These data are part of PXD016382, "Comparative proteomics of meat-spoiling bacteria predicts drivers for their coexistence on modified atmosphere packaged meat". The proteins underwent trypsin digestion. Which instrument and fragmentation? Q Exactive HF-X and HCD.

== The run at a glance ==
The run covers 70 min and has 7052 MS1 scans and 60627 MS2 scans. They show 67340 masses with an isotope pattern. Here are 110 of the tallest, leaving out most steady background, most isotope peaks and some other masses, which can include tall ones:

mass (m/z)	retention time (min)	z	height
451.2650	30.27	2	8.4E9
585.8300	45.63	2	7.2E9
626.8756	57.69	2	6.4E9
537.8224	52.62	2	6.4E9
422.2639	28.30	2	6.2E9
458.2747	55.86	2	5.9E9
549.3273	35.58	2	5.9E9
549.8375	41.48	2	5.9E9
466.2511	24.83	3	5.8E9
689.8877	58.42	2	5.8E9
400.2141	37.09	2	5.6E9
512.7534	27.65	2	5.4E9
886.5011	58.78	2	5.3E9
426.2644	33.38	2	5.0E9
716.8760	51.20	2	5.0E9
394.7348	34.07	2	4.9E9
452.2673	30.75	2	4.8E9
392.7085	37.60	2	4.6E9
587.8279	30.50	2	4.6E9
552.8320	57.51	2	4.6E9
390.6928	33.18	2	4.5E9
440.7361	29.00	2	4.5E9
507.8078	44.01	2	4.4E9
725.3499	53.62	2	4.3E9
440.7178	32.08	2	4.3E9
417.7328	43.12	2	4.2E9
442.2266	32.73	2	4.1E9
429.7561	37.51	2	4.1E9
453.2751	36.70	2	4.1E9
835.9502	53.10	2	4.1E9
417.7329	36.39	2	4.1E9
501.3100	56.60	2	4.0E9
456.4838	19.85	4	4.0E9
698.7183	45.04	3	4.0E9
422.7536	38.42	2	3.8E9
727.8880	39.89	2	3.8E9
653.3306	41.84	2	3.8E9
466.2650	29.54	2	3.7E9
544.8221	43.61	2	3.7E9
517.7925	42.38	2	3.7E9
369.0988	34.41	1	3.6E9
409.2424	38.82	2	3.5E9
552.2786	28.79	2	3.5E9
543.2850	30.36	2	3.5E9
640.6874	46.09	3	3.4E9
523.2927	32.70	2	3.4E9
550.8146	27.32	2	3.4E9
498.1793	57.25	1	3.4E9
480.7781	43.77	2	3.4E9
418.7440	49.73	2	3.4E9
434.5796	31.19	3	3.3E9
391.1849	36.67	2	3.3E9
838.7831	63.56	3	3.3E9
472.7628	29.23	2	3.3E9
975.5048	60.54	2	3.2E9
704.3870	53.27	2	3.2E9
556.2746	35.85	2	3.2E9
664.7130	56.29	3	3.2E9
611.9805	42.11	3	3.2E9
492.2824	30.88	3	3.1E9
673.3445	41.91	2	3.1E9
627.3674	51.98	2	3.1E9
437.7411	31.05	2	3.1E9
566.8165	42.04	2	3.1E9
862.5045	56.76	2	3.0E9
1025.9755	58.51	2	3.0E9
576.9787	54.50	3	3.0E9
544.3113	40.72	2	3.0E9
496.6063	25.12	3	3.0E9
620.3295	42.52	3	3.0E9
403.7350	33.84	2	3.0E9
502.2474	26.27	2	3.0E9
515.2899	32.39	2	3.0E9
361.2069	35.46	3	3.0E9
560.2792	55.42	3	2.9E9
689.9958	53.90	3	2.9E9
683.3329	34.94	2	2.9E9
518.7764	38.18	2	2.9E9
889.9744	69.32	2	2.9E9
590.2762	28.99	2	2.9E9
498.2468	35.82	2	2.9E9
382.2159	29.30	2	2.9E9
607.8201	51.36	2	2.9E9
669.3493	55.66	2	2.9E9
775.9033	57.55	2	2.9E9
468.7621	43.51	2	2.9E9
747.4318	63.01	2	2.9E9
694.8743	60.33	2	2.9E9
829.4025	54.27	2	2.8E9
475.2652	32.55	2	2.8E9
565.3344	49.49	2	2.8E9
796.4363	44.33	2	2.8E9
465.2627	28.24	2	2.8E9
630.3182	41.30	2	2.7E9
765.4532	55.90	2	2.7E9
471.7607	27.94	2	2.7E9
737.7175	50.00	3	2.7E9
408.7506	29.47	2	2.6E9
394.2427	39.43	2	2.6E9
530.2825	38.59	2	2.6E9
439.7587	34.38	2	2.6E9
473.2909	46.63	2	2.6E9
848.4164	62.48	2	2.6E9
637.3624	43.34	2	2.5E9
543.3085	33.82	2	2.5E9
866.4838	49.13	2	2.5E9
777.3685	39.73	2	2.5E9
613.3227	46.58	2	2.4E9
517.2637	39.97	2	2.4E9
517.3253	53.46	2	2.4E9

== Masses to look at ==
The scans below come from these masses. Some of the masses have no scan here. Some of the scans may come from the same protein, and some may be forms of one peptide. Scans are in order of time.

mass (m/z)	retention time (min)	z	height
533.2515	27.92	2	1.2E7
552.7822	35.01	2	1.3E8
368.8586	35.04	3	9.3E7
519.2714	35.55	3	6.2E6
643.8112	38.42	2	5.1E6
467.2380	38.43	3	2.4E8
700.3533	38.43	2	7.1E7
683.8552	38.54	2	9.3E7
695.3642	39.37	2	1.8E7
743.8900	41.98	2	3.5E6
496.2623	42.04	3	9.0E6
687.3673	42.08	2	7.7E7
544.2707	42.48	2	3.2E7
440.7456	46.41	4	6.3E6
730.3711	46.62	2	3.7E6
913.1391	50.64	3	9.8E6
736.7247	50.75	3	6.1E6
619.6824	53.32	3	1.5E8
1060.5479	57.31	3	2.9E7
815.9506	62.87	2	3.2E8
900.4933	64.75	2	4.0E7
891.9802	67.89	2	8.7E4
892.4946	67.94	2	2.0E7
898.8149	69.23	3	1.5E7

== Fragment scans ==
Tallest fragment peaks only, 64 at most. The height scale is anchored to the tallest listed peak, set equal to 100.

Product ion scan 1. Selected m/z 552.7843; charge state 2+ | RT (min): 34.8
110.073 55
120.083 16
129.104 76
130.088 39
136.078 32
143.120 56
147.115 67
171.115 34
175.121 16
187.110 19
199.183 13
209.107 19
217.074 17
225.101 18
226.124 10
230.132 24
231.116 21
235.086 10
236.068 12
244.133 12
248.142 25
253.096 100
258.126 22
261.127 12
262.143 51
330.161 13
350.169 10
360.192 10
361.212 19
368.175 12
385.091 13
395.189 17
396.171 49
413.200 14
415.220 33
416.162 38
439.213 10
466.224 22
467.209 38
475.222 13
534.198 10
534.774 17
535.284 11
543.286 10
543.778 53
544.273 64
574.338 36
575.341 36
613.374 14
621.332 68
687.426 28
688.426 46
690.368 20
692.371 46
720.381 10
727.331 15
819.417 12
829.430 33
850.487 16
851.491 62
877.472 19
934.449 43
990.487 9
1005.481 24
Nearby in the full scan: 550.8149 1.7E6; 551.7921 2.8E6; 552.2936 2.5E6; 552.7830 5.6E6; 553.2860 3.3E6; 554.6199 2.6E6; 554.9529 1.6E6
ID: QFHAPYVDK, 99%
Source protein: Similar to glutathione reductase (C122C_1050, A0ABM9V4M6)
Identified fragments: 129.104: y1-H2O, 621.332: y5, 147.115: y1, 544.273: parent-NH3^2, 110.073: Imm-H, 543.778: parent-H2O^2, 262.143: y2, 396.171: b3-NH3, 692.371: y6, 130.088: y1-NH3, 467.209: b4-NH3, 415.220: y7^2, 829.430: y7, 136.078: Imm-Y, 248.142: a2, 258.126: b2-H2O, 466.224: b4-H2O, 361.212: y3, 209.107: HA internal, 395.189: b3-H2O, 120.083: Imm-F, 727.331: b6-NH3, 413.200: b3, 475.222: PYVD internal, 261.127: PY internal, 244.133: y2-H2O
Looks chimeric with: DHYIGATIGR [z=2] - 175.121: y1, 253.096: b2, 416.162: b3, 574.338: y6, 687.426: y7, 850.487: y8

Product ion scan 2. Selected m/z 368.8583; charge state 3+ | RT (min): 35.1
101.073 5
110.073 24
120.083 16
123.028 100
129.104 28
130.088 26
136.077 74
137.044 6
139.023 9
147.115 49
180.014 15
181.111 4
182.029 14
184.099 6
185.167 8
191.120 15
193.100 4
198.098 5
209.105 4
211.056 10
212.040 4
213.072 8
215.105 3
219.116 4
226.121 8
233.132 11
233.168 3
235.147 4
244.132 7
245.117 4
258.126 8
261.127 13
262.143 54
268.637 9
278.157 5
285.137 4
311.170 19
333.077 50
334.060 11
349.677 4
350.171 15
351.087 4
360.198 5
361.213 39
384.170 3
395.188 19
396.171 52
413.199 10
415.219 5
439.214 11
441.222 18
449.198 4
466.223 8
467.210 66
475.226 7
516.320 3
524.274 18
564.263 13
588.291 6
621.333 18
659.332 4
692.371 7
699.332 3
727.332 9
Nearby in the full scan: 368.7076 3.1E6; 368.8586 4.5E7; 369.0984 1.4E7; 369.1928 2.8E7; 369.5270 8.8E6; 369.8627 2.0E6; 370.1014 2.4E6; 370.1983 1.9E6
The same neutral mass as scan 1, in a different charge state and at about the same time. Shared peaks include that scan's b3, y1, y2, y3, y5, y6 and y7^2.
ID: QFHAPYVDK, 99%
Source protein: Similar to glutathione reductase (C122C_1050, A0ABM9V4M6)
Identified fragments: 136.077: Imm-Y, 467.210: b4-NH3, 262.143: y2, 396.171: b3-NH3, 147.115: y1, 361.213: y3, 129.104: y1-H2O, 130.088: y1-NH3, 110.073: Imm-H, 395.188: b3-H2O, 311.170: y5^2, 524.274: y4, 621.333: y5, 120.083: Imm-F, 261.127: PY internal, 564.263: b5-NH3, 233.132: PY-CO internal, 413.199: b3, 727.332: b6-NH3, 466.223: b4-H2O, 258.126: b2-H2O, 475.226: PYVD internal, 244.132: y2-H2O, 692.371: y6, 415.219: y7^2, 198.098: b3-H2O^2, 101.073: a1, 360.198: PYV internal, 245.117: y2-NH3, 209.105: HA internal, 181.111: y3^2, 285.137: FH internal, 215.105: VD internal

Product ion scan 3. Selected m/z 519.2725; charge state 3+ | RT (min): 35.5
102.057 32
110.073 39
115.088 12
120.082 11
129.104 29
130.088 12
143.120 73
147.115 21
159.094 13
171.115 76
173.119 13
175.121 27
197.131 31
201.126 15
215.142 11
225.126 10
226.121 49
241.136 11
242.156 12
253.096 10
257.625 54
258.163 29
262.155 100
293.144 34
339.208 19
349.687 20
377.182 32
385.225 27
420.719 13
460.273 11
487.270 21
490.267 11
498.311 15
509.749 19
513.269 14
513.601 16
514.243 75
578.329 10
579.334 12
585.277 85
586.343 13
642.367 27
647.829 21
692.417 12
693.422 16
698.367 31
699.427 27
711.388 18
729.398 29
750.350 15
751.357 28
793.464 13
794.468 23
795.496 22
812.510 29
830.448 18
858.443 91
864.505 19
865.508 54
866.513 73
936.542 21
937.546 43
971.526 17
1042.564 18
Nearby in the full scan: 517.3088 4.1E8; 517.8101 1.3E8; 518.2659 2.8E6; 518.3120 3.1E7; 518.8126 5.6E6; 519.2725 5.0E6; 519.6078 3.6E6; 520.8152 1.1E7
ID: RLDISGSELAHDSR, 99%
Source protein: Similar to glutathione reductase (C122C_1050, A0ABM9V4M6)
Identified fragments: 262.155: y2, 858.443: b8, 585.277: y5, 514.243: y4, 257.625: y4^2, 110.073: Imm-H, 293.144: y5^2, 377.182: y3, 102.057: Imm-E, 698.367: y6, 729.398: b7, 642.367: b6, 175.121: y1, 385.225: b3, 647.829: b12^2, 349.687: y6^2, 711.388: b7-H2O, 1042.564: b10, 830.448: a8, 971.526: b9, 513.601: parent-NH3^3, 498.311: b4, 201.126: IS internal, 513.269: parent-H2O^3, 420.719: b8-H2O^2, 253.096: HD internal

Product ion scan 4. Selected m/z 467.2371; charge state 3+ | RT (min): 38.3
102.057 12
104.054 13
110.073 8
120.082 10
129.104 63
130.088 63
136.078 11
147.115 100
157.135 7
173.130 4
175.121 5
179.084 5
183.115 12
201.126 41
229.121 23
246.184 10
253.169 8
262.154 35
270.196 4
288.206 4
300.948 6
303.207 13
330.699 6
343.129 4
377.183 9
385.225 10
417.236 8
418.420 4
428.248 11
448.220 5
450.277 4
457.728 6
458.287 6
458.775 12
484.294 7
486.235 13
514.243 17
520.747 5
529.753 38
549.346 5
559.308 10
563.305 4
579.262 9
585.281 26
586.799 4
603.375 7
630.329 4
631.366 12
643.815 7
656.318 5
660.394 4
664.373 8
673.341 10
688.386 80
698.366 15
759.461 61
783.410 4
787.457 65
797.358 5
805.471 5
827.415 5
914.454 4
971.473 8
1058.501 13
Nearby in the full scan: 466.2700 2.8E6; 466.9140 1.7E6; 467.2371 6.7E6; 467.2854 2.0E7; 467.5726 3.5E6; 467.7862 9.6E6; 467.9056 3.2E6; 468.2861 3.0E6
Compared with scan 3, this peptide measures about 156.11 Da lighter. The peaks in common include scan 3's y1, y2, y3, y4, y5 and y6. Shifted by that mass: scan 3's b3 to 229.121 (b2 here).
ID: LDISGSELAHDSR, 99%
Source protein: Similar to glutathione reductase (C122C_1050, A0ABM9V4M6)
Identified fragments: 201.126: a2, 529.753: y10^2, 262.154: y2, 585.281: y5, 229.121: b2, 514.243: y4, 698.366: y6, 1058.501: y10, 486.235: y9^2, 102.057: Imm-E, 377.183: y3, 971.473: y9, 110.073: Imm-H, 643.815: y12^2, 457.728: y8^2, 520.747: y10-H2O^2, 827.415: y7, 175.121: y1
Looks chimeric with: IRDVFGVK [z=2] - 147.115: y1, 246.184: y2, 270.196: b2, 303.207: y3, 385.225: b3, 450.277: y4, 484.294: b4, 549.346: y5, 631.366: b5, 664.373: y6, 688.386: b6, 787.457: b7

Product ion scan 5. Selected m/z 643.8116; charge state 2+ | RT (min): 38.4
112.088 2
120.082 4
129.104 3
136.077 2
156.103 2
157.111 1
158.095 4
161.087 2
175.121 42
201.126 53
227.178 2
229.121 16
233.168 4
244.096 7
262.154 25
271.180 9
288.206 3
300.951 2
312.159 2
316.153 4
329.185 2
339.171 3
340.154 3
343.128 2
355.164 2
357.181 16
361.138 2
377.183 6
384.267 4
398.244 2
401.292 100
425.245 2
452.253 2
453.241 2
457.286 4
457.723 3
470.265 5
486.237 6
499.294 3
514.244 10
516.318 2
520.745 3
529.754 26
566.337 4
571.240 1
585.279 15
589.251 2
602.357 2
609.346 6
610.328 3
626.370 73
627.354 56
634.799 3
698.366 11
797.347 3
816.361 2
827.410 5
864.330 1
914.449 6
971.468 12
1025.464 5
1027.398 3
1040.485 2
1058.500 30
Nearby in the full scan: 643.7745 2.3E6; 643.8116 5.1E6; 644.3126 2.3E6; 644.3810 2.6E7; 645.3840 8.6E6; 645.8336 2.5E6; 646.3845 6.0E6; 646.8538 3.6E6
Compared with scan 4, the neutral mass is about 113.08 Da lighter. The two peak together, so the shorter may have broken off the longer in the ion source. Shared peaks include scan 4's y5, y6, y7, y8^2, y9, y9^2, y10 and y10^2.
ID: DISGSELAHDSR, 99%
Source protein: Similar to glutathione reductase (C122C_1050, A0ABM9V4M6)
Identified fragments: 201.126: a2, 175.121: y1, 1058.500: y10, 529.754: y10^2, 262.154: y2, 229.121: b2, 585.279: y5, 971.468: y9, 698.366: y6, 514.244: y4, 377.183: y3, 486.237: y9^2, 914.449: y8, 827.410: y7, 1025.464: b10, 158.095: y1-NH3, 316.153: b3, 520.745: y10-H2O^2, 634.799: parent-H2O^2, 457.723: y8^2, 355.164: b4-H2O, 589.251: b6, 1040.485: y10-H2O, 112.088: Imm-R-NH3, 361.138: SGSE internal, 157.111: y1-H2O, 571.240: b6-H2O

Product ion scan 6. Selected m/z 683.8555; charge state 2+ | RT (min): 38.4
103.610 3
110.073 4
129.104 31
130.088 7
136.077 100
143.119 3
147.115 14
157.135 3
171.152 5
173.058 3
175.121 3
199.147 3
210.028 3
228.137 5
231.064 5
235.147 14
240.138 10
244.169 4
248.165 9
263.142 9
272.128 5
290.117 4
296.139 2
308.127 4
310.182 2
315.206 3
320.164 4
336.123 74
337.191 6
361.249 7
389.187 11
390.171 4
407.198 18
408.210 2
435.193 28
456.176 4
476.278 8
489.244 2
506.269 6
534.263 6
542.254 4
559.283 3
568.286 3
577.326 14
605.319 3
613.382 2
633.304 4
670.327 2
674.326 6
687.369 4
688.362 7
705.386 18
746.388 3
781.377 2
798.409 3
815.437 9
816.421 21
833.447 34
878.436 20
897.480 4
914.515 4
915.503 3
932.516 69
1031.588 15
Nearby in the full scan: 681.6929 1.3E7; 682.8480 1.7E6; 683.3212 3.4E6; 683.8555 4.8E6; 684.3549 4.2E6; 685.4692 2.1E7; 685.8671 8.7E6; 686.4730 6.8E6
ID: GDYVVQQTDLTK, 99%
Source protein: a variant or close relative of Similar to glutathione reductase (C122C_1050, A0ABM9V4M6)
Identified fragments: 136.077: Imm-Y, 336.123: b3, 932.516: y8, 833.447: y7, 129.104: y1-H2O, 435.193: b4, 816.421: y7-NH3, 705.386: y6, 407.198: a4, 1031.588: y9, 577.326: y5, 235.147: YV-CO internal, 147.115: y1, 815.437: y7-H2O, 263.142: YV internal, 248.165: y2, 476.278: y4, 688.362: y6-NH3, 361.249: y3, 130.088: y1-NH3, 534.263: b5, 506.269: a5, 228.137: VQ internal, 171.152: VV-CO internal, 308.127: a3, 199.147: VV internal, 173.058: b2

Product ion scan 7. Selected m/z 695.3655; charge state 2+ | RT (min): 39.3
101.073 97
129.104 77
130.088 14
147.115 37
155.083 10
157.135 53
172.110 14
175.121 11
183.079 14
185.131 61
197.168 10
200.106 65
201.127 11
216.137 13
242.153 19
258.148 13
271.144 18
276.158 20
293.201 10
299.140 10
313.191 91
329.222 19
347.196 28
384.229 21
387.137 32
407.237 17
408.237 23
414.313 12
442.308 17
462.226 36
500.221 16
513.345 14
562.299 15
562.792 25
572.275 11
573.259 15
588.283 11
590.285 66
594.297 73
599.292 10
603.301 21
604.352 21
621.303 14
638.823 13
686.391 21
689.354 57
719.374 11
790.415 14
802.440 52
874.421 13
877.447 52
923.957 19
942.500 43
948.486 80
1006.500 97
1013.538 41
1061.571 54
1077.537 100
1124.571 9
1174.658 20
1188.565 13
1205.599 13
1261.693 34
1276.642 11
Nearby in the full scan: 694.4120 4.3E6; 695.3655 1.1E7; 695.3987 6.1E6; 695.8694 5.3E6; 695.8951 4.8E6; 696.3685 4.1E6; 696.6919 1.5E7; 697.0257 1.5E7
ID: IAQAGM[+15.9949]LVQDAEK, 99%
Source protein: Similar to glutathione reductase (C122C_1050, A0ABM9V4M6)
Identified fragments: 1077.537: y10, 101.073: Imm-Q, 1006.500: y9, 313.191: b3, 129.104: y1-H2O, 594.297: y11-H2O^2, 590.285: y5, 200.106: AQ internal, 185.131: b2, 689.354: y6, 157.135: a2, 802.440: y7, 942.500: y9-CH4SO, 1013.538: y10-CH4SO, 147.115: y1, 462.226: y4, 347.196: y3, 384.229: b4, 603.301: y11^2, 276.158: y2, 271.144: AQA internal, 573.259: y5-NH3, 130.088: y1-NH3, 172.110: AQ-CO internal, 638.823: y12^2, 1188.565: y11-NH3, 1205.599: y11, 258.148: y2-H2O, 1276.642: y12, 572.275: y5-H2O, 588.283: b6
Looks chimeric with: KSIIASADQSLTR [z=2] - 175.121: y1, 216.137: b2, 329.222: b3, 442.308: b4, 513.345: b5, 604.352: y5, 719.374: y6, 790.415: y7, 877.447: y8, 948.486: y9, 1061.571: y10, 1174.658: y11, 1261.693: y12

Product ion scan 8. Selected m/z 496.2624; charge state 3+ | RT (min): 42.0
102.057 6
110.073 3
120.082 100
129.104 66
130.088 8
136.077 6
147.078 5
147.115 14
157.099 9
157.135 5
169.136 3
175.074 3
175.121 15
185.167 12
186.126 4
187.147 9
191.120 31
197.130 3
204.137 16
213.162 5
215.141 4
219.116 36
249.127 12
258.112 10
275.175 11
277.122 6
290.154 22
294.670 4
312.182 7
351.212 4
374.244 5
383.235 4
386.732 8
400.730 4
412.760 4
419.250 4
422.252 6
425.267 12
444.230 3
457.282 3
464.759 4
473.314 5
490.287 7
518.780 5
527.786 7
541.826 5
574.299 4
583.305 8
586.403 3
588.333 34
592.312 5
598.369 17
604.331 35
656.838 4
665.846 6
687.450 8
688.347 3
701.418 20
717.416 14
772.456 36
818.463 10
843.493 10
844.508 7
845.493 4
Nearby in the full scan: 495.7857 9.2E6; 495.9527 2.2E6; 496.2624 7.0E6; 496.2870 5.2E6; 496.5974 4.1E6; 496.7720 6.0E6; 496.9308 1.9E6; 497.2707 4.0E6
ID: GVFEDN[+0.9840]HTIVVAGK, 95%
Source protein: Similar to glutathione reductase (C122C_1050, A0ABM9V4M6)
Identified fragments: 120.082: Imm-F, 129.104: a2, 204.137: y2, 147.115: y1, 275.175: y3, 157.099: b2, 687.450: y7, 130.088: y1-NH3, 583.305: y11-H2O^2, 527.786: y10^2, 102.057: Imm-E, 665.846: y12^2, 374.244: y4, 518.780: y10-H2O^2, 473.314: y5, 592.312: y11^2, 412.760: y8^2, 656.838: y12-H2O^2, 186.126: y2-H2O, 586.403: y6, 110.073: Imm-H, 444.230: y12^3

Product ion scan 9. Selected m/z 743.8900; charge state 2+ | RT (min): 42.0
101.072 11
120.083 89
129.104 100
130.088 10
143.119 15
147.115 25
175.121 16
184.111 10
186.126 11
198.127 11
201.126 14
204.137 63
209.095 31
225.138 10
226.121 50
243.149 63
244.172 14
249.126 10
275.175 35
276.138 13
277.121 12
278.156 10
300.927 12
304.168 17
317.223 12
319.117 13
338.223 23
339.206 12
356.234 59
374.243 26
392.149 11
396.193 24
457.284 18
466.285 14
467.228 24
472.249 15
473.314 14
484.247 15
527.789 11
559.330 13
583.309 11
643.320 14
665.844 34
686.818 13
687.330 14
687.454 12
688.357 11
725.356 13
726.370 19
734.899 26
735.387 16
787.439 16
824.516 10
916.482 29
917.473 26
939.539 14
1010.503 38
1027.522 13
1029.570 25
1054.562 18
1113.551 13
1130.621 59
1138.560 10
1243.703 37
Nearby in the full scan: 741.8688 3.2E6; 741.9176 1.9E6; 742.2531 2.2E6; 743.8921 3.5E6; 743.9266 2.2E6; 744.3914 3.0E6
Same neutral mass as scan 8, at another charge and at about the same time. Shared peaks include scan 8's y1, y2, y3, y4, y5, y7, y10^2 and y12^2.
ID: GVFEDN[+0.9840]HTIVVAGK, 99%
Source protein: Similar to glutathione reductase (C122C_1050, A0ABM9V4M6)
Identified fragments: 129.104: a2, 120.083: Imm-F, 204.137: y2, 356.234: y4-H2O, 275.175: y3, 665.844: y12^2, 374.243: y4, 147.115: y1, 467.228: N[+0.9840]HTI internal, 1054.562: y10, 304.168: b3, 473.314: y5, 939.539: y9, 687.454: y7, 583.309: y11-H2O^2, 186.126: y2-H2O, 392.149: FED internal, 527.789: y10^2, 130.088: y1-NH3, 824.516: y8

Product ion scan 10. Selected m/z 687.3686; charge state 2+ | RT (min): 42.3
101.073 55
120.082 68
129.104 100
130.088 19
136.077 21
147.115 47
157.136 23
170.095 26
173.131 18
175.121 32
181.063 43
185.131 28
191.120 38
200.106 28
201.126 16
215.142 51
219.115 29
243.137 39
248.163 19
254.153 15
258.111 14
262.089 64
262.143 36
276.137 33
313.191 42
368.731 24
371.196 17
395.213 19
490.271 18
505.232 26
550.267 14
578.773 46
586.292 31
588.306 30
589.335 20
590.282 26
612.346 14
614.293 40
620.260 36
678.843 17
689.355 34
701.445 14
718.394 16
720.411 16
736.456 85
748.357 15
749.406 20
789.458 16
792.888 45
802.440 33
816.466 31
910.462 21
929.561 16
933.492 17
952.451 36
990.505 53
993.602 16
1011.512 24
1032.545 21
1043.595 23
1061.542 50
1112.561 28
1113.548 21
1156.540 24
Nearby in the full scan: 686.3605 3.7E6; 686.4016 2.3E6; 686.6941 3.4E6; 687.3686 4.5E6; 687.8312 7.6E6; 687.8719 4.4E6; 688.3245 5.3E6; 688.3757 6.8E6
Compared with scan 7, the neutral mass is about 15.99 Da lighter. The peaks in common include scan 7's b2, b3, y1, y5, y6 and y7. Moved by the same mass: scan 7's y9 to 990.505, y10 to 1061.542.
ID: IAQAGMLVQDAEK, 99%
Source protein: Similar to glutathione reductase (C122C_1050, A0ABM9V4M6)
Identified fragments: 129.104: y1-H2O, 101.073: Imm-Q, 990.505: y9, 1061.542: y10, 147.115: y1, 313.191: b3, 689.355: y6, 802.440: y7, 185.131: b2, 590.282: y5, 157.136: a2, 130.088: y1-NH3

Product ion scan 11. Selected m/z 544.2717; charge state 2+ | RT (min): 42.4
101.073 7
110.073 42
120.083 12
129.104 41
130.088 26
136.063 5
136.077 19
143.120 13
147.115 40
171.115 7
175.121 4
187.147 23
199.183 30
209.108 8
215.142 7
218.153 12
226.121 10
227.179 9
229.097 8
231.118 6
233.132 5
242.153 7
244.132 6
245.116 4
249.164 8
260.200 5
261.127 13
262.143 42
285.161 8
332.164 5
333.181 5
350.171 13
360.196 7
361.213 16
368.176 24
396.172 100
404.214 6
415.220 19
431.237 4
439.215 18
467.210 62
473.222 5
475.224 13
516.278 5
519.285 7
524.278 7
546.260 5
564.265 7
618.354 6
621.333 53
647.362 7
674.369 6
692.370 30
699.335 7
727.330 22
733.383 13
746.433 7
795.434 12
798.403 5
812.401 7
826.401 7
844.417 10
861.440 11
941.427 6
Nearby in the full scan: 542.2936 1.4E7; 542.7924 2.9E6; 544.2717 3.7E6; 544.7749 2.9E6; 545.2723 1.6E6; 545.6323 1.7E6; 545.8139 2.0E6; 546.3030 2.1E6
Relative to scan 2, the neutral mass is about 17.02 Da lighter. The peaks in common include scan 2's y1, y2, y3, y4, y5, y6 and y7^2. Shifted by that mass: that scan's b3 to 396.172.
ID: [-17.0265]-QFHAPYVDK, 99%
Source protein: Similar to glutathione reductase (C122C_1050, A0ABM9V4M6)
Identified fragments: 396.172: b3, 467.210: b4, 621.333: y5, 262.143: y2, 110.073: Imm-H, 129.104: y1-H2O, 147.115: y1, 692.370: y6, 130.088: y1-NH3, 368.176: a3, 727.330: b6, 415.220: y7^2, 136.077: Imm-Y, 439.215: a4, 361.213: y3, 261.127: PY internal, 475.224: PYVD internal, 120.083: Imm-F, 564.265: b5, 101.073: Imm-Q, 524.278: y4, 360.196: PYV internal, 812.401: y7-NH3, 826.401: b7, 699.335: a6, 244.132: y2-H2O, 941.427: b8, 231.118: a2, 233.132: PY-CO internal, 332.164: APY internal, 798.403: a7, 431.237: APYV internal, 245.116: y2-NH3
Looks chimeric with: LLQDTLADAK [z=2] - 218.153: y2, 227.179: b2, 333.181: y3, 618.354: y6, 733.383: y7, 861.440: y8

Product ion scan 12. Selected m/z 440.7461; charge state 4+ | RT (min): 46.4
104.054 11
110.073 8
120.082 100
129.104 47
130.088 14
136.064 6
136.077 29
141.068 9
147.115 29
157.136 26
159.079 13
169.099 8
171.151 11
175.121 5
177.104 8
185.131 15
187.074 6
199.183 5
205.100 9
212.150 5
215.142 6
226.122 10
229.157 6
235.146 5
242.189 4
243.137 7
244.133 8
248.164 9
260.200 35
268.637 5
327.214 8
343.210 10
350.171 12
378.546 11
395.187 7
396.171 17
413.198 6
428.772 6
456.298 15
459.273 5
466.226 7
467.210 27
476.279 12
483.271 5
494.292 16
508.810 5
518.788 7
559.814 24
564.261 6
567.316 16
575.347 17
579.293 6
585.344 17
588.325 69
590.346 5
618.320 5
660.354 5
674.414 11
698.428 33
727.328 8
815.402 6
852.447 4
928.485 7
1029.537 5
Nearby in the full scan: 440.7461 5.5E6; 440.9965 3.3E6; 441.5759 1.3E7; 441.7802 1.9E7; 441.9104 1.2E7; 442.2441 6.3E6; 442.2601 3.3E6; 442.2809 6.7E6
Compared with scan 2, this peptide measures about 655.40 Da heavier. Shared peaks include that scan's b3 and y1. Moved by the same mass, divided by the ion's charge: scan 2's y3^2 to 508.810 (y9^2 here).
ID: QFHAPYVDKVVTDLK, 99%
Source protein: Similar to glutathione reductase (C122C_1050, A0ABM9V4M6)
Identified fragments: 120.082: Imm-F, 129.104: y1-H2O, 260.200: y2, 147.115: y1, 136.077: Imm-Y, 467.210: b4-NH3, 575.347: y5, 396.171: b3-NH3, 130.088: y1-NH3, 476.279: y4, 674.414: y6, 727.328: b6-NH3, 110.073: Imm-H, 395.187: b3-H2O, 466.226: b4-H2O, 564.261: b5-NH3, 413.198: b3, 508.810: y9^2, 590.346: y10^2, 459.273: y8^2, 242.189: y2-H2O

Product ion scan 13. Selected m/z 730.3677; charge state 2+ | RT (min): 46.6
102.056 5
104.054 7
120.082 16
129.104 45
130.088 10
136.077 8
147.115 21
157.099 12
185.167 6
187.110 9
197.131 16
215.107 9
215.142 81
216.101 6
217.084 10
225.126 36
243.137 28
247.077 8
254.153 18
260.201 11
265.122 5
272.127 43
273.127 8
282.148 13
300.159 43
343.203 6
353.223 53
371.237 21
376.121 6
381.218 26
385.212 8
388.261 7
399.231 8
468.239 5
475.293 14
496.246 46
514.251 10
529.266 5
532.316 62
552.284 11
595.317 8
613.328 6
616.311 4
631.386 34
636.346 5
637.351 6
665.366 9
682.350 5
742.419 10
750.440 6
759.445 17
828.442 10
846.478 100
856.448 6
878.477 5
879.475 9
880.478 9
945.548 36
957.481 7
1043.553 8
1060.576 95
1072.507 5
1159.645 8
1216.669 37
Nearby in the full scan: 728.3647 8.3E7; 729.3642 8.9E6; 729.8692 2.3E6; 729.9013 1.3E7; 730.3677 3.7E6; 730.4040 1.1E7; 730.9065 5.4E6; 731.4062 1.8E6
ID: no confident match

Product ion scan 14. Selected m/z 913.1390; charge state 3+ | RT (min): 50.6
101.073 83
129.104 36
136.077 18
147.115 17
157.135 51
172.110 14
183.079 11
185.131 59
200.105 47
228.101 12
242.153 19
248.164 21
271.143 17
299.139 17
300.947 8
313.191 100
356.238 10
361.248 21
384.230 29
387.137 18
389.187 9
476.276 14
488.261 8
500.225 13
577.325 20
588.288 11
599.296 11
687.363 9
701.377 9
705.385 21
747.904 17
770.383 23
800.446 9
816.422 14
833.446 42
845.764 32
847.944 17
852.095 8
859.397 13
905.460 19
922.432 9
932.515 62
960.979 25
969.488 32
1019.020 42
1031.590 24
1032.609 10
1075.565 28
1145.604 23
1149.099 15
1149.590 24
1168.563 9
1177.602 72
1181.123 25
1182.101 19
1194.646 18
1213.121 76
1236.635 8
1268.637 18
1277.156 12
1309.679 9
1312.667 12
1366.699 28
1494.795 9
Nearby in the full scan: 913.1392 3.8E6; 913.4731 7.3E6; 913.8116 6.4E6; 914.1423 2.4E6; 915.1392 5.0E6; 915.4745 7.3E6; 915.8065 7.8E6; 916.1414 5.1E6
Against scan 7, this peptide measures about 1347.68 Da heavier. Shared peaks include that scan's b2, b3, b4, b6 and y1. Moved by the same mass, divided by the ion's charge: scan 7's y11^2 to 1277.156 (y23^2 here), y12^2 to 1312.667 (y24^2 here).
ID: IAQAGM[+15.9949]LVQDAEKGDYVVQQTDLTK, 99%
Source protein: a variant or close relative of Similar to glutathione reductase (C122C_1050, A0ABM9V4M6)
Identified fragments: 313.191: b3, 101.073: Imm-Q, 1213.121: y22^2, 1177.602: y21^2, 932.515: y8, 185.131: b2, 157.135: a2, 200.105: AQ internal, 833.446: y7, 1019.020: y18^2, 129.104: y1-H2O, 969.488: y17^2, 384.230: b4, 1366.699: y12, 1075.565: y19^2, 960.979: y17-NH3^2, 1031.590: y9, 705.385: y6, 361.248: y3, 248.164: y2, 577.325: y5, 905.460: y16^2, 136.077: Imm-Y, 1268.637: y23-NH3^2, 1194.646: y10, 147.115: y1, 271.143: AQA internal, 847.944: y15^2, 747.904: y13^2, 172.110: AQ-CO internal, 816.422: y7-NH3, 476.276: y4, 1312.667: y24^2, 1277.156: y23^2, 588.288: b6, 800.446: b8, 1494.795: y13, 701.377: b7, 1309.679: y11, 488.261: M[+15.9949]LVQ internal, 1236.635: b23-H2O^2

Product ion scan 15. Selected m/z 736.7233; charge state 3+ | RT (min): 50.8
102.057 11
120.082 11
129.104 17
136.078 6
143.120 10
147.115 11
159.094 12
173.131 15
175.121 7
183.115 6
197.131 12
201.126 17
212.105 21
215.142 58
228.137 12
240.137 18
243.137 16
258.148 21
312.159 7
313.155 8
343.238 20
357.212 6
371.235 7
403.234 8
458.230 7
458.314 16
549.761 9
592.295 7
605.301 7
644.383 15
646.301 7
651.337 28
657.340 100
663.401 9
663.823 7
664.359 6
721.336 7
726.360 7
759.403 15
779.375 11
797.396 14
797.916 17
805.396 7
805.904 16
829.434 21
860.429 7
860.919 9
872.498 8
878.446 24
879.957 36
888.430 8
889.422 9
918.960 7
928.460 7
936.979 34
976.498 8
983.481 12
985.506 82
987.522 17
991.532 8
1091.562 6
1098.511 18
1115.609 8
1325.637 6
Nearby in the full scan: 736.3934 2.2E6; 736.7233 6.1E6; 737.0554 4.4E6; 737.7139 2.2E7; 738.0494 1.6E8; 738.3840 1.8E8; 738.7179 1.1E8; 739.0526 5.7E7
ID: LSGIVQGNLNIDWAQNEAHK selected as M+1, 99%
Source protein: Similar to glutathione reductase (C122C_1050, A0ABM9V4M6)
Identified fragments: 258.148: b3, 343.238: a4, 240.137: b3-H2O, 1098.511: y9, 201.126: b2, 129.104: y1-H2O, 805.904: y14^2 isotope, 173.131: a2, 797.396: y7, 159.094: Imm-W, 983.481: y8, 102.057: Imm-E, 147.115: y1, 549.761: y9^2, 860.919: y15-NH3^2, 371.235: b4, 918.960: y16^2, 726.360: y6, 860.429: y15-H2O^2, 805.396: y14^2, 183.115: b2-H2O, 1325.637: y11

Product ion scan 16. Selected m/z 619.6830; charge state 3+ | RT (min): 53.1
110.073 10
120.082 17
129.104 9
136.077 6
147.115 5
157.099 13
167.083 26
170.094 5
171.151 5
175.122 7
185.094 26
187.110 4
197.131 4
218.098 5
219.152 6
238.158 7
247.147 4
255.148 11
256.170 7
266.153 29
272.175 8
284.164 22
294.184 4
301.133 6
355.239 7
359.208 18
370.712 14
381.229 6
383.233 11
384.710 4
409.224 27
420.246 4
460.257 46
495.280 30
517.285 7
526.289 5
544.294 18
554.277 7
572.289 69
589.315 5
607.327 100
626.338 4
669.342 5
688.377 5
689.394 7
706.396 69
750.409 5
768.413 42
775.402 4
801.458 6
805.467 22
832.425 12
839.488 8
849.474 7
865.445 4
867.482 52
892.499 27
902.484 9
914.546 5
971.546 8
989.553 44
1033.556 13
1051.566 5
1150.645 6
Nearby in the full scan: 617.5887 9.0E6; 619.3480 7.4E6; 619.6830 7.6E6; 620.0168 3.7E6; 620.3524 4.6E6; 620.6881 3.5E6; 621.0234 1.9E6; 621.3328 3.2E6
ID: ASIHYPVVPSVVFTSPR selected as M+1, 99%
Source protein: a variant or close relative of Similar to glutathione reductase (C122C_1050, A0ABM9V4M6)
Identified fragments: 607.327: y5, 706.396: y6, 572.289: b5, 867.482: b8, 460.257: y4, 989.553: y9, 768.413: b7, 495.280: y9^2, 266.153: VPS-H2O internal, 409.224: b4, 892.499: y8, 185.094: PS internal, 167.083: PS-H2O internal, 284.164: VPS internal, 805.467: y7, 544.294: a5, 359.208: y3, 120.082: Imm-F, 1033.556: b10-H2O, 157.099: PS-CO internal, 255.148: y2-NH3, 383.233: VVPS internal, 110.073: Imm-H, 272.175: y2, 971.546: y9-H2O, 839.488: a8, 517.285: b10-H2O^2, 554.277: b5-H2O, 175.122: y1, 849.474: y15^2, 219.152: VF-CO internal, 136.077: Imm-Y, 1150.645: b11, 301.133: HY internal, 381.229: a4, 750.409: b7-H2O, 1051.566: b10, 669.342: b6, 526.289: b10^2, 589.315: y5-H2O, 197.131: PV internal, 384.710: b7^2, 187.110: SV internal, 247.147: VF internal

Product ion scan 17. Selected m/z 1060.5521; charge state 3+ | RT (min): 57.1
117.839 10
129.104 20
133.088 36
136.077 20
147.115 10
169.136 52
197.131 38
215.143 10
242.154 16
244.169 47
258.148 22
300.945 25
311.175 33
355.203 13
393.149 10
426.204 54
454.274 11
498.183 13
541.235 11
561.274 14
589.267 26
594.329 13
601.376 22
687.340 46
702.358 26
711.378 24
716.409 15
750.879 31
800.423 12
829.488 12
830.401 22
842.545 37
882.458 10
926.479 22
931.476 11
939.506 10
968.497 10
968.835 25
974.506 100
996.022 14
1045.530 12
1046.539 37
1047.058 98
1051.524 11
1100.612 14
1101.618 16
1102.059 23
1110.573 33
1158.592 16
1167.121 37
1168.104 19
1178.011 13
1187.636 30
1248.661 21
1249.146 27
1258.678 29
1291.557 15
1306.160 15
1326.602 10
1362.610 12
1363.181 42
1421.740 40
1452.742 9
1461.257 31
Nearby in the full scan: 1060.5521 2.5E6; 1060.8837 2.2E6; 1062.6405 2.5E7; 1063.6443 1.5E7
ID: SGIPVNDYLQTNIDNIYASGDVIDKTQPK selected as M+1, 99%
Source protein: Similar to glutathione reductase (C122C_1050, A0ABM9V4M6)
Identified fragments: 974.506: y26^3, 426.204: PVND internal, 244.169: y2, 1363.181: y24^2, 1421.740: y13, 1167.121: y21^2, 1046.539: y19^2, 311.175: PVN internal, 1110.573: y20^2, 1461.257: y26^2, 1187.636: y11, 1258.678: y12, 589.267: PVNDY internal, 702.358: PVNDYL internal, 711.378: y13^2, 1102.059: y20-NH3^2, 258.148: b3, 601.376: y5, 1248.661: y22^2, 136.077: Imm-Y, 129.104: y1-H2O, 1158.592: y21-NH3^2, 1101.618: y10 isotope, 1306.160: y23^2, 716.409: y6, 1100.612: y10, 996.022: y18^2, 594.329: y11^2, 355.203: b4, 829.488: y7, 454.274: b5, 393.149: NDY internal, 882.458: y16^2, 147.115: y1, 1452.742: y26-NH3^2

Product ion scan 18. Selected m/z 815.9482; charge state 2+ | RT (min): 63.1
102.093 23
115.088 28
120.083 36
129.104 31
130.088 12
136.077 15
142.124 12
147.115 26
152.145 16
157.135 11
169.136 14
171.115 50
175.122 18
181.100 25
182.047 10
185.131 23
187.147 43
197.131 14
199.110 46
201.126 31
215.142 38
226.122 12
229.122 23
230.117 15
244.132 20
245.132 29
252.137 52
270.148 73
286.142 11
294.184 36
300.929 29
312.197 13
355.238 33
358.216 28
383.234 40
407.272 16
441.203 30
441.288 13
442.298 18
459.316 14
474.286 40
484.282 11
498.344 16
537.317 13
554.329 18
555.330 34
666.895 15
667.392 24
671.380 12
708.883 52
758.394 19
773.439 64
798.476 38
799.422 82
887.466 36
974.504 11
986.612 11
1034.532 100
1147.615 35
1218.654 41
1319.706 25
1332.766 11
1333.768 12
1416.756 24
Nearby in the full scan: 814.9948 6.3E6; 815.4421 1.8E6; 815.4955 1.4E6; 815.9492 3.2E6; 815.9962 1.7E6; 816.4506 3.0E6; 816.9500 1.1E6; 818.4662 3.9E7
ID: LTPTAIFESTYLFK, 99%
Source protein: Similar to glutathione reductase (C122C_1050, A0ABM9V4M6)
Identified fragments: 1034.532: y8, 270.148: PTA internal, 708.883: y12^2, 252.137: PTA-H2O internal, 187.147: a2, 1218.654: y10, 383.234: PTAI internal, 215.142: b2, 887.466: y7, 294.184: y2, 120.083: Imm-F, 1147.615: y9, 129.104: y1-H2O, 147.115: y1, 1319.706: y11, 1416.756: y12, 407.272: y3, 136.077: Imm-Y, 197.131: b2-H2O, 312.197: b3, 671.380: y5, 130.088: y1-NH3, 484.282: b5

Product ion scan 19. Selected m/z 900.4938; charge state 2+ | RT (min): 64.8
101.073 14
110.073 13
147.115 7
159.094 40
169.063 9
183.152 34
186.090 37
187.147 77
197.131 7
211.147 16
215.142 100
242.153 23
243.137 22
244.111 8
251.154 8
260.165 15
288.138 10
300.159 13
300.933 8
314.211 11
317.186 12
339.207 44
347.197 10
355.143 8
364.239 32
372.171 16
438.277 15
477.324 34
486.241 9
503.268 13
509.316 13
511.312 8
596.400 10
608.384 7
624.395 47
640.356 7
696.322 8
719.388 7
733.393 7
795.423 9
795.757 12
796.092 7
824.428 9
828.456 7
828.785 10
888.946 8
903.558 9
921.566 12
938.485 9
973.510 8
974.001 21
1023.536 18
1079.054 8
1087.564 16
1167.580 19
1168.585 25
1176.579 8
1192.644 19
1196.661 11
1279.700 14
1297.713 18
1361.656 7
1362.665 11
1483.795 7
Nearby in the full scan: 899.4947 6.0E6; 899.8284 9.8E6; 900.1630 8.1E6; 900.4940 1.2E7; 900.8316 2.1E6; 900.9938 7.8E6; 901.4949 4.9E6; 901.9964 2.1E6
ID: LIHLFPSIGM[+15.9949]ATWGQL, 99%
Source protein: Similar to glutathione reductase (C122C_1050, A0ABM9V4M6)
Identified fragments: 624.395: b5, 159.094: Imm-W, 477.324: b4, 364.239: b3, 242.153: y2-H2O, 243.137: y2-NH3, 1297.713: b12, 372.171: WGQ internal, 260.165: y2, 101.073: Imm-Q, 1279.700: b12-H2O, 300.159: y3-NH3, 503.268: y4, 110.073: Imm-H, 317.186: y3, 921.566: b8, 1196.661: b11, 596.400: a5, 486.241: y4-NH3, 903.558: b8-H2O, 1176.579: y11, 511.312: IHLF internal, 640.356: b12-H2O^2, 1483.795: b13, 733.393: b13-H2O^2
Looks chimeric with: TIVPIQVAVESVVGHPQFVSFDAEK [z=3] - 147.115: y1, 215.142: b2, 314.211: b3, 347.197: y3, 1167.580: y10, 1361.656: y12

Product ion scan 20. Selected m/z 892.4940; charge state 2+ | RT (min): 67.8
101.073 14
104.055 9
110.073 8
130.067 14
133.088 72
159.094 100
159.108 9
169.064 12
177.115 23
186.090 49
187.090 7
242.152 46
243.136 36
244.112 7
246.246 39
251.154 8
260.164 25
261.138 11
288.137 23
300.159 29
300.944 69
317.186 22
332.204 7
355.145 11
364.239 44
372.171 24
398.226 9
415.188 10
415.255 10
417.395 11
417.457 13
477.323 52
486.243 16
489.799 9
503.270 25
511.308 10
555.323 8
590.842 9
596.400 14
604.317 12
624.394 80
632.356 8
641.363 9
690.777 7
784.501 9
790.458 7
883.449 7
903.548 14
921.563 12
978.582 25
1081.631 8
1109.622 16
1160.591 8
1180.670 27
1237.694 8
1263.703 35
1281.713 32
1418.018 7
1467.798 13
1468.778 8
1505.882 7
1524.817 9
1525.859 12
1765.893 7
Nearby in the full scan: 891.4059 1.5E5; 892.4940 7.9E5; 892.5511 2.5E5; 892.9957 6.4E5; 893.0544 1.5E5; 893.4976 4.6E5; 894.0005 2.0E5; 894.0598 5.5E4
Against scan 19, this peptide measures about 16.00 Da lighter. The peaks in common include scan 19's b3, b4, b5, b8, y2, y3 and y4. Shifted by that mass: that scan's b11 to 1180.670, b12 to 1281.713, b13 to 1467.798, y11 to 1160.591.
ID: LIHLFPSIGMATWGQL, 99%
Source protein: Similar to glutathione reductase (C122C_1050, A0ABM9V4M6)
Identified fragments: 159.094: Imm-W, 624.394: b5, 477.323: b4, 186.090: GQ internal, 242.152: y2-H2O, 364.239: b3, 243.136: y2-NH3, 1263.703: b12-H2O, 1281.713: b12, 300.159: y3-NH3, 1180.670: b11, 260.164: y2, 503.270: y4, 978.582: b9, 372.171: WGQ internal, 288.137: TW internal, 317.186: y3, 486.243: y4-NH3, 1109.622: b10, 596.400: a5, 101.073: Imm-Q, 903.548: b8-H2O, 1467.798: b13, 921.563: b8, 604.317: y5, 511.308: IHLF internal, 1524.817: b14, 590.842: b11^2, 104.055: Imm-M, 641.363: b12^2, 398.226: HLF internal, 489.799: b9^2, 110.073: Imm-H, 1081.631: a10, 1160.591: y11, 555.323: b10^2, 251.154: IH internal, 632.356: b12-H2O^2, 244.112: WG internal

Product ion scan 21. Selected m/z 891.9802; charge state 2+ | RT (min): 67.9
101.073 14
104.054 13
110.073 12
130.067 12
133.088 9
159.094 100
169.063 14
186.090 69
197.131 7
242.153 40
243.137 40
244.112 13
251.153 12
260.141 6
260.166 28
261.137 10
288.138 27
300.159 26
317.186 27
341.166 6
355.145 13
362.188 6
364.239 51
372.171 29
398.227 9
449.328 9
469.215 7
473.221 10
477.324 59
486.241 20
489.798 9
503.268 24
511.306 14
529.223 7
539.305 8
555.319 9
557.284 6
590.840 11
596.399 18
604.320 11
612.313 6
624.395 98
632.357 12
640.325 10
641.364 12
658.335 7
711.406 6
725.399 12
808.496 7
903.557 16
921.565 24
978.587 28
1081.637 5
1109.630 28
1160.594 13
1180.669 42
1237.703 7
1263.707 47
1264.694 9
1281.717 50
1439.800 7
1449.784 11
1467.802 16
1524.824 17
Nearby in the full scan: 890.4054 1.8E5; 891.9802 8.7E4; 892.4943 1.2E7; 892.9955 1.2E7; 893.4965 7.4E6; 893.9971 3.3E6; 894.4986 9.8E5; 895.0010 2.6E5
ID: no reliable match

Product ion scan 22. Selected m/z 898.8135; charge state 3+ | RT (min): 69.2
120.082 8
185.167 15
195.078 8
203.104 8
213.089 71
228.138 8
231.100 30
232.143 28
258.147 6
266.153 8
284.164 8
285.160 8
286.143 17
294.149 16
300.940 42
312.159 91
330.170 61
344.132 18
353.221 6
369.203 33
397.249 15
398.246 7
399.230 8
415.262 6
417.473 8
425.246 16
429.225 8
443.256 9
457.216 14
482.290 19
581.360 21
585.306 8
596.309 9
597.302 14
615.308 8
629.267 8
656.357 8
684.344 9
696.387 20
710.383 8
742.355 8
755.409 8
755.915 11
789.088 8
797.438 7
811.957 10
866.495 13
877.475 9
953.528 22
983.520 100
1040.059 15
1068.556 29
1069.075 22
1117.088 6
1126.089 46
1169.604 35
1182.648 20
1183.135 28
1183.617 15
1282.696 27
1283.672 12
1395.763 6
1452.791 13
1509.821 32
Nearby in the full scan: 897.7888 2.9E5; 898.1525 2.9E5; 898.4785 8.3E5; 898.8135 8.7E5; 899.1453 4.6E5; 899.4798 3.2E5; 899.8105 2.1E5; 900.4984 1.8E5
ID: ETVIN[+0.9840]GLPDMIGGLLTDSGIDVIHGR selected as M+1, 90%
Source protein: Similar to glutathione reductase (C122C_1050, A0ABM9V4M6)
Identified fragments: 983.520: y19^2, 312.159: b3-H2O, 213.089: b2-H2O, 330.170: b3, 1126.089: y22^2, 1169.604: y11, 369.203: y3, 1509.821: y15, 231.100: b2, 1068.556: y10, 232.143: y2, 1282.696: y12, 953.528: y9, 581.360: y5, 696.387: y6, 482.290: y4, 344.132: PDM internal, 286.143: IN[+0.9840]G internal, 425.246: b4-H2O, 1040.059: y20^2, 457.216: LPDM internal, 1452.791: y14, 866.495: y8, 755.915: y15^2 isotope, 811.957: y16^2, 877.475: y17^2, 443.256: b4, 228.138: IGG internal, 585.306: y11^2, 399.230: IN[+0.9840]GL internal, 203.104: a2, 710.383: b7-H2O, 615.308: b6, 755.409: y15^2, 258.147: SGI internal, 415.262: a4, 1117.088: y22-H2O^2

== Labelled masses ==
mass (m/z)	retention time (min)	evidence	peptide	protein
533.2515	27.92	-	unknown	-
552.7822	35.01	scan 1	QFHAPYVDK	Similar to glutathione reductase (A0ABM9V4M6)
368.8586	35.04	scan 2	QFHAPYVDK	Similar to glutathione reductase (A0ABM9V4M6)
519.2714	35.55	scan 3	RLDISGSELAHDSR	Similar to glutathione reductase (A0ABM9V4M6)
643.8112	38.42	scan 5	DISGSELAHDSR	Similar to glutathione reductase (A0ABM9V4M6)
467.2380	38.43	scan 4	LDISGSELAHDSR	Similar to glutathione reductase (A0ABM9V4M6)
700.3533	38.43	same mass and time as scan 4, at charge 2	LDISGSELAHDSR	Similar to glutathione reductase (A0ABM9V4M6)
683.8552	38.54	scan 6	GDYVVQQTDLTK	a variant or close relative of Similar to glutathione reductase (A0ABM9V4M6)
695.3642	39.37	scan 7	IAQAGM[+15.9949]LVQDAEK	Similar to glutathione reductase (A0ABM9V4M6)
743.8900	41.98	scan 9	GVFEDN[+0.9840]HTIVVAGK	Similar to glutathione reductase (A0ABM9V4M6)
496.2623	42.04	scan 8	GVFEDN[+0.9840]HTIVVAGK	Similar to glutathione reductase (A0ABM9V4M6)
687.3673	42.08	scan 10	IAQAGMLVQDAEK	Similar to glutathione reductase (A0ABM9V4M6)
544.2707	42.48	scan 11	[-17.0265]-QFHAPYVDK	Similar to glutathione reductase (A0ABM9V4M6)
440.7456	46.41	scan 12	QFHAPYVDKVVTDLK	Similar to glutathione reductase (A0ABM9V4M6)
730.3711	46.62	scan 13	unknown	-
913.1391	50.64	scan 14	IAQAGM[+15.9949]LVQDAEKGDYVVQQTDLTK	a variant or close relative of Similar to glutathione reductase (A0ABM9V4M6)
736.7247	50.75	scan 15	LSGIVQGNLNIDWAQNEAHK selected as M+1	Similar to glutathione reductase (A0ABM9V4M6)
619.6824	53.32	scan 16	ASIHYPVVPSVVFTSPR selected as M+1	a variant or close relative of Similar to glutathione reductase (A0ABM9V4M6)
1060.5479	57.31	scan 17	SGIPVNDYLQTNIDNIYASGDVIDKTQPK selected as M+1	Similar to glutathione reductase (A0ABM9V4M6)
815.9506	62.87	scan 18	LTPTAIFESTYLFK	Similar to glutathione reductase (A0ABM9V4M6)
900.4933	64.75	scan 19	LIHLFPSIGM[+15.9949]ATWGQL	Similar to glutathione reductase (A0ABM9V4M6)
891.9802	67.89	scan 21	unknown	-
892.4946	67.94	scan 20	LIHLFPSIGMATWGQL	Similar to glutathione reductase (A0ABM9V4M6)
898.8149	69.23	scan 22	ETVIN[+0.9840]GLPDMIGGLLTDSGIDVIHGR selected as M+1	Similar to glutathione reductase (A0ABM9V4M6)

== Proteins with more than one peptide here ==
- Scans 1, 2, 3, 4, 5, 6, 7, 8, 9, 10, 11, 12, 14, 15, 16, 17, 18, 19, 20 and 22: 15 peptides of Similar to glutathione reductase (C122C_1050, A0ABM9V4M6) or of its close relatives.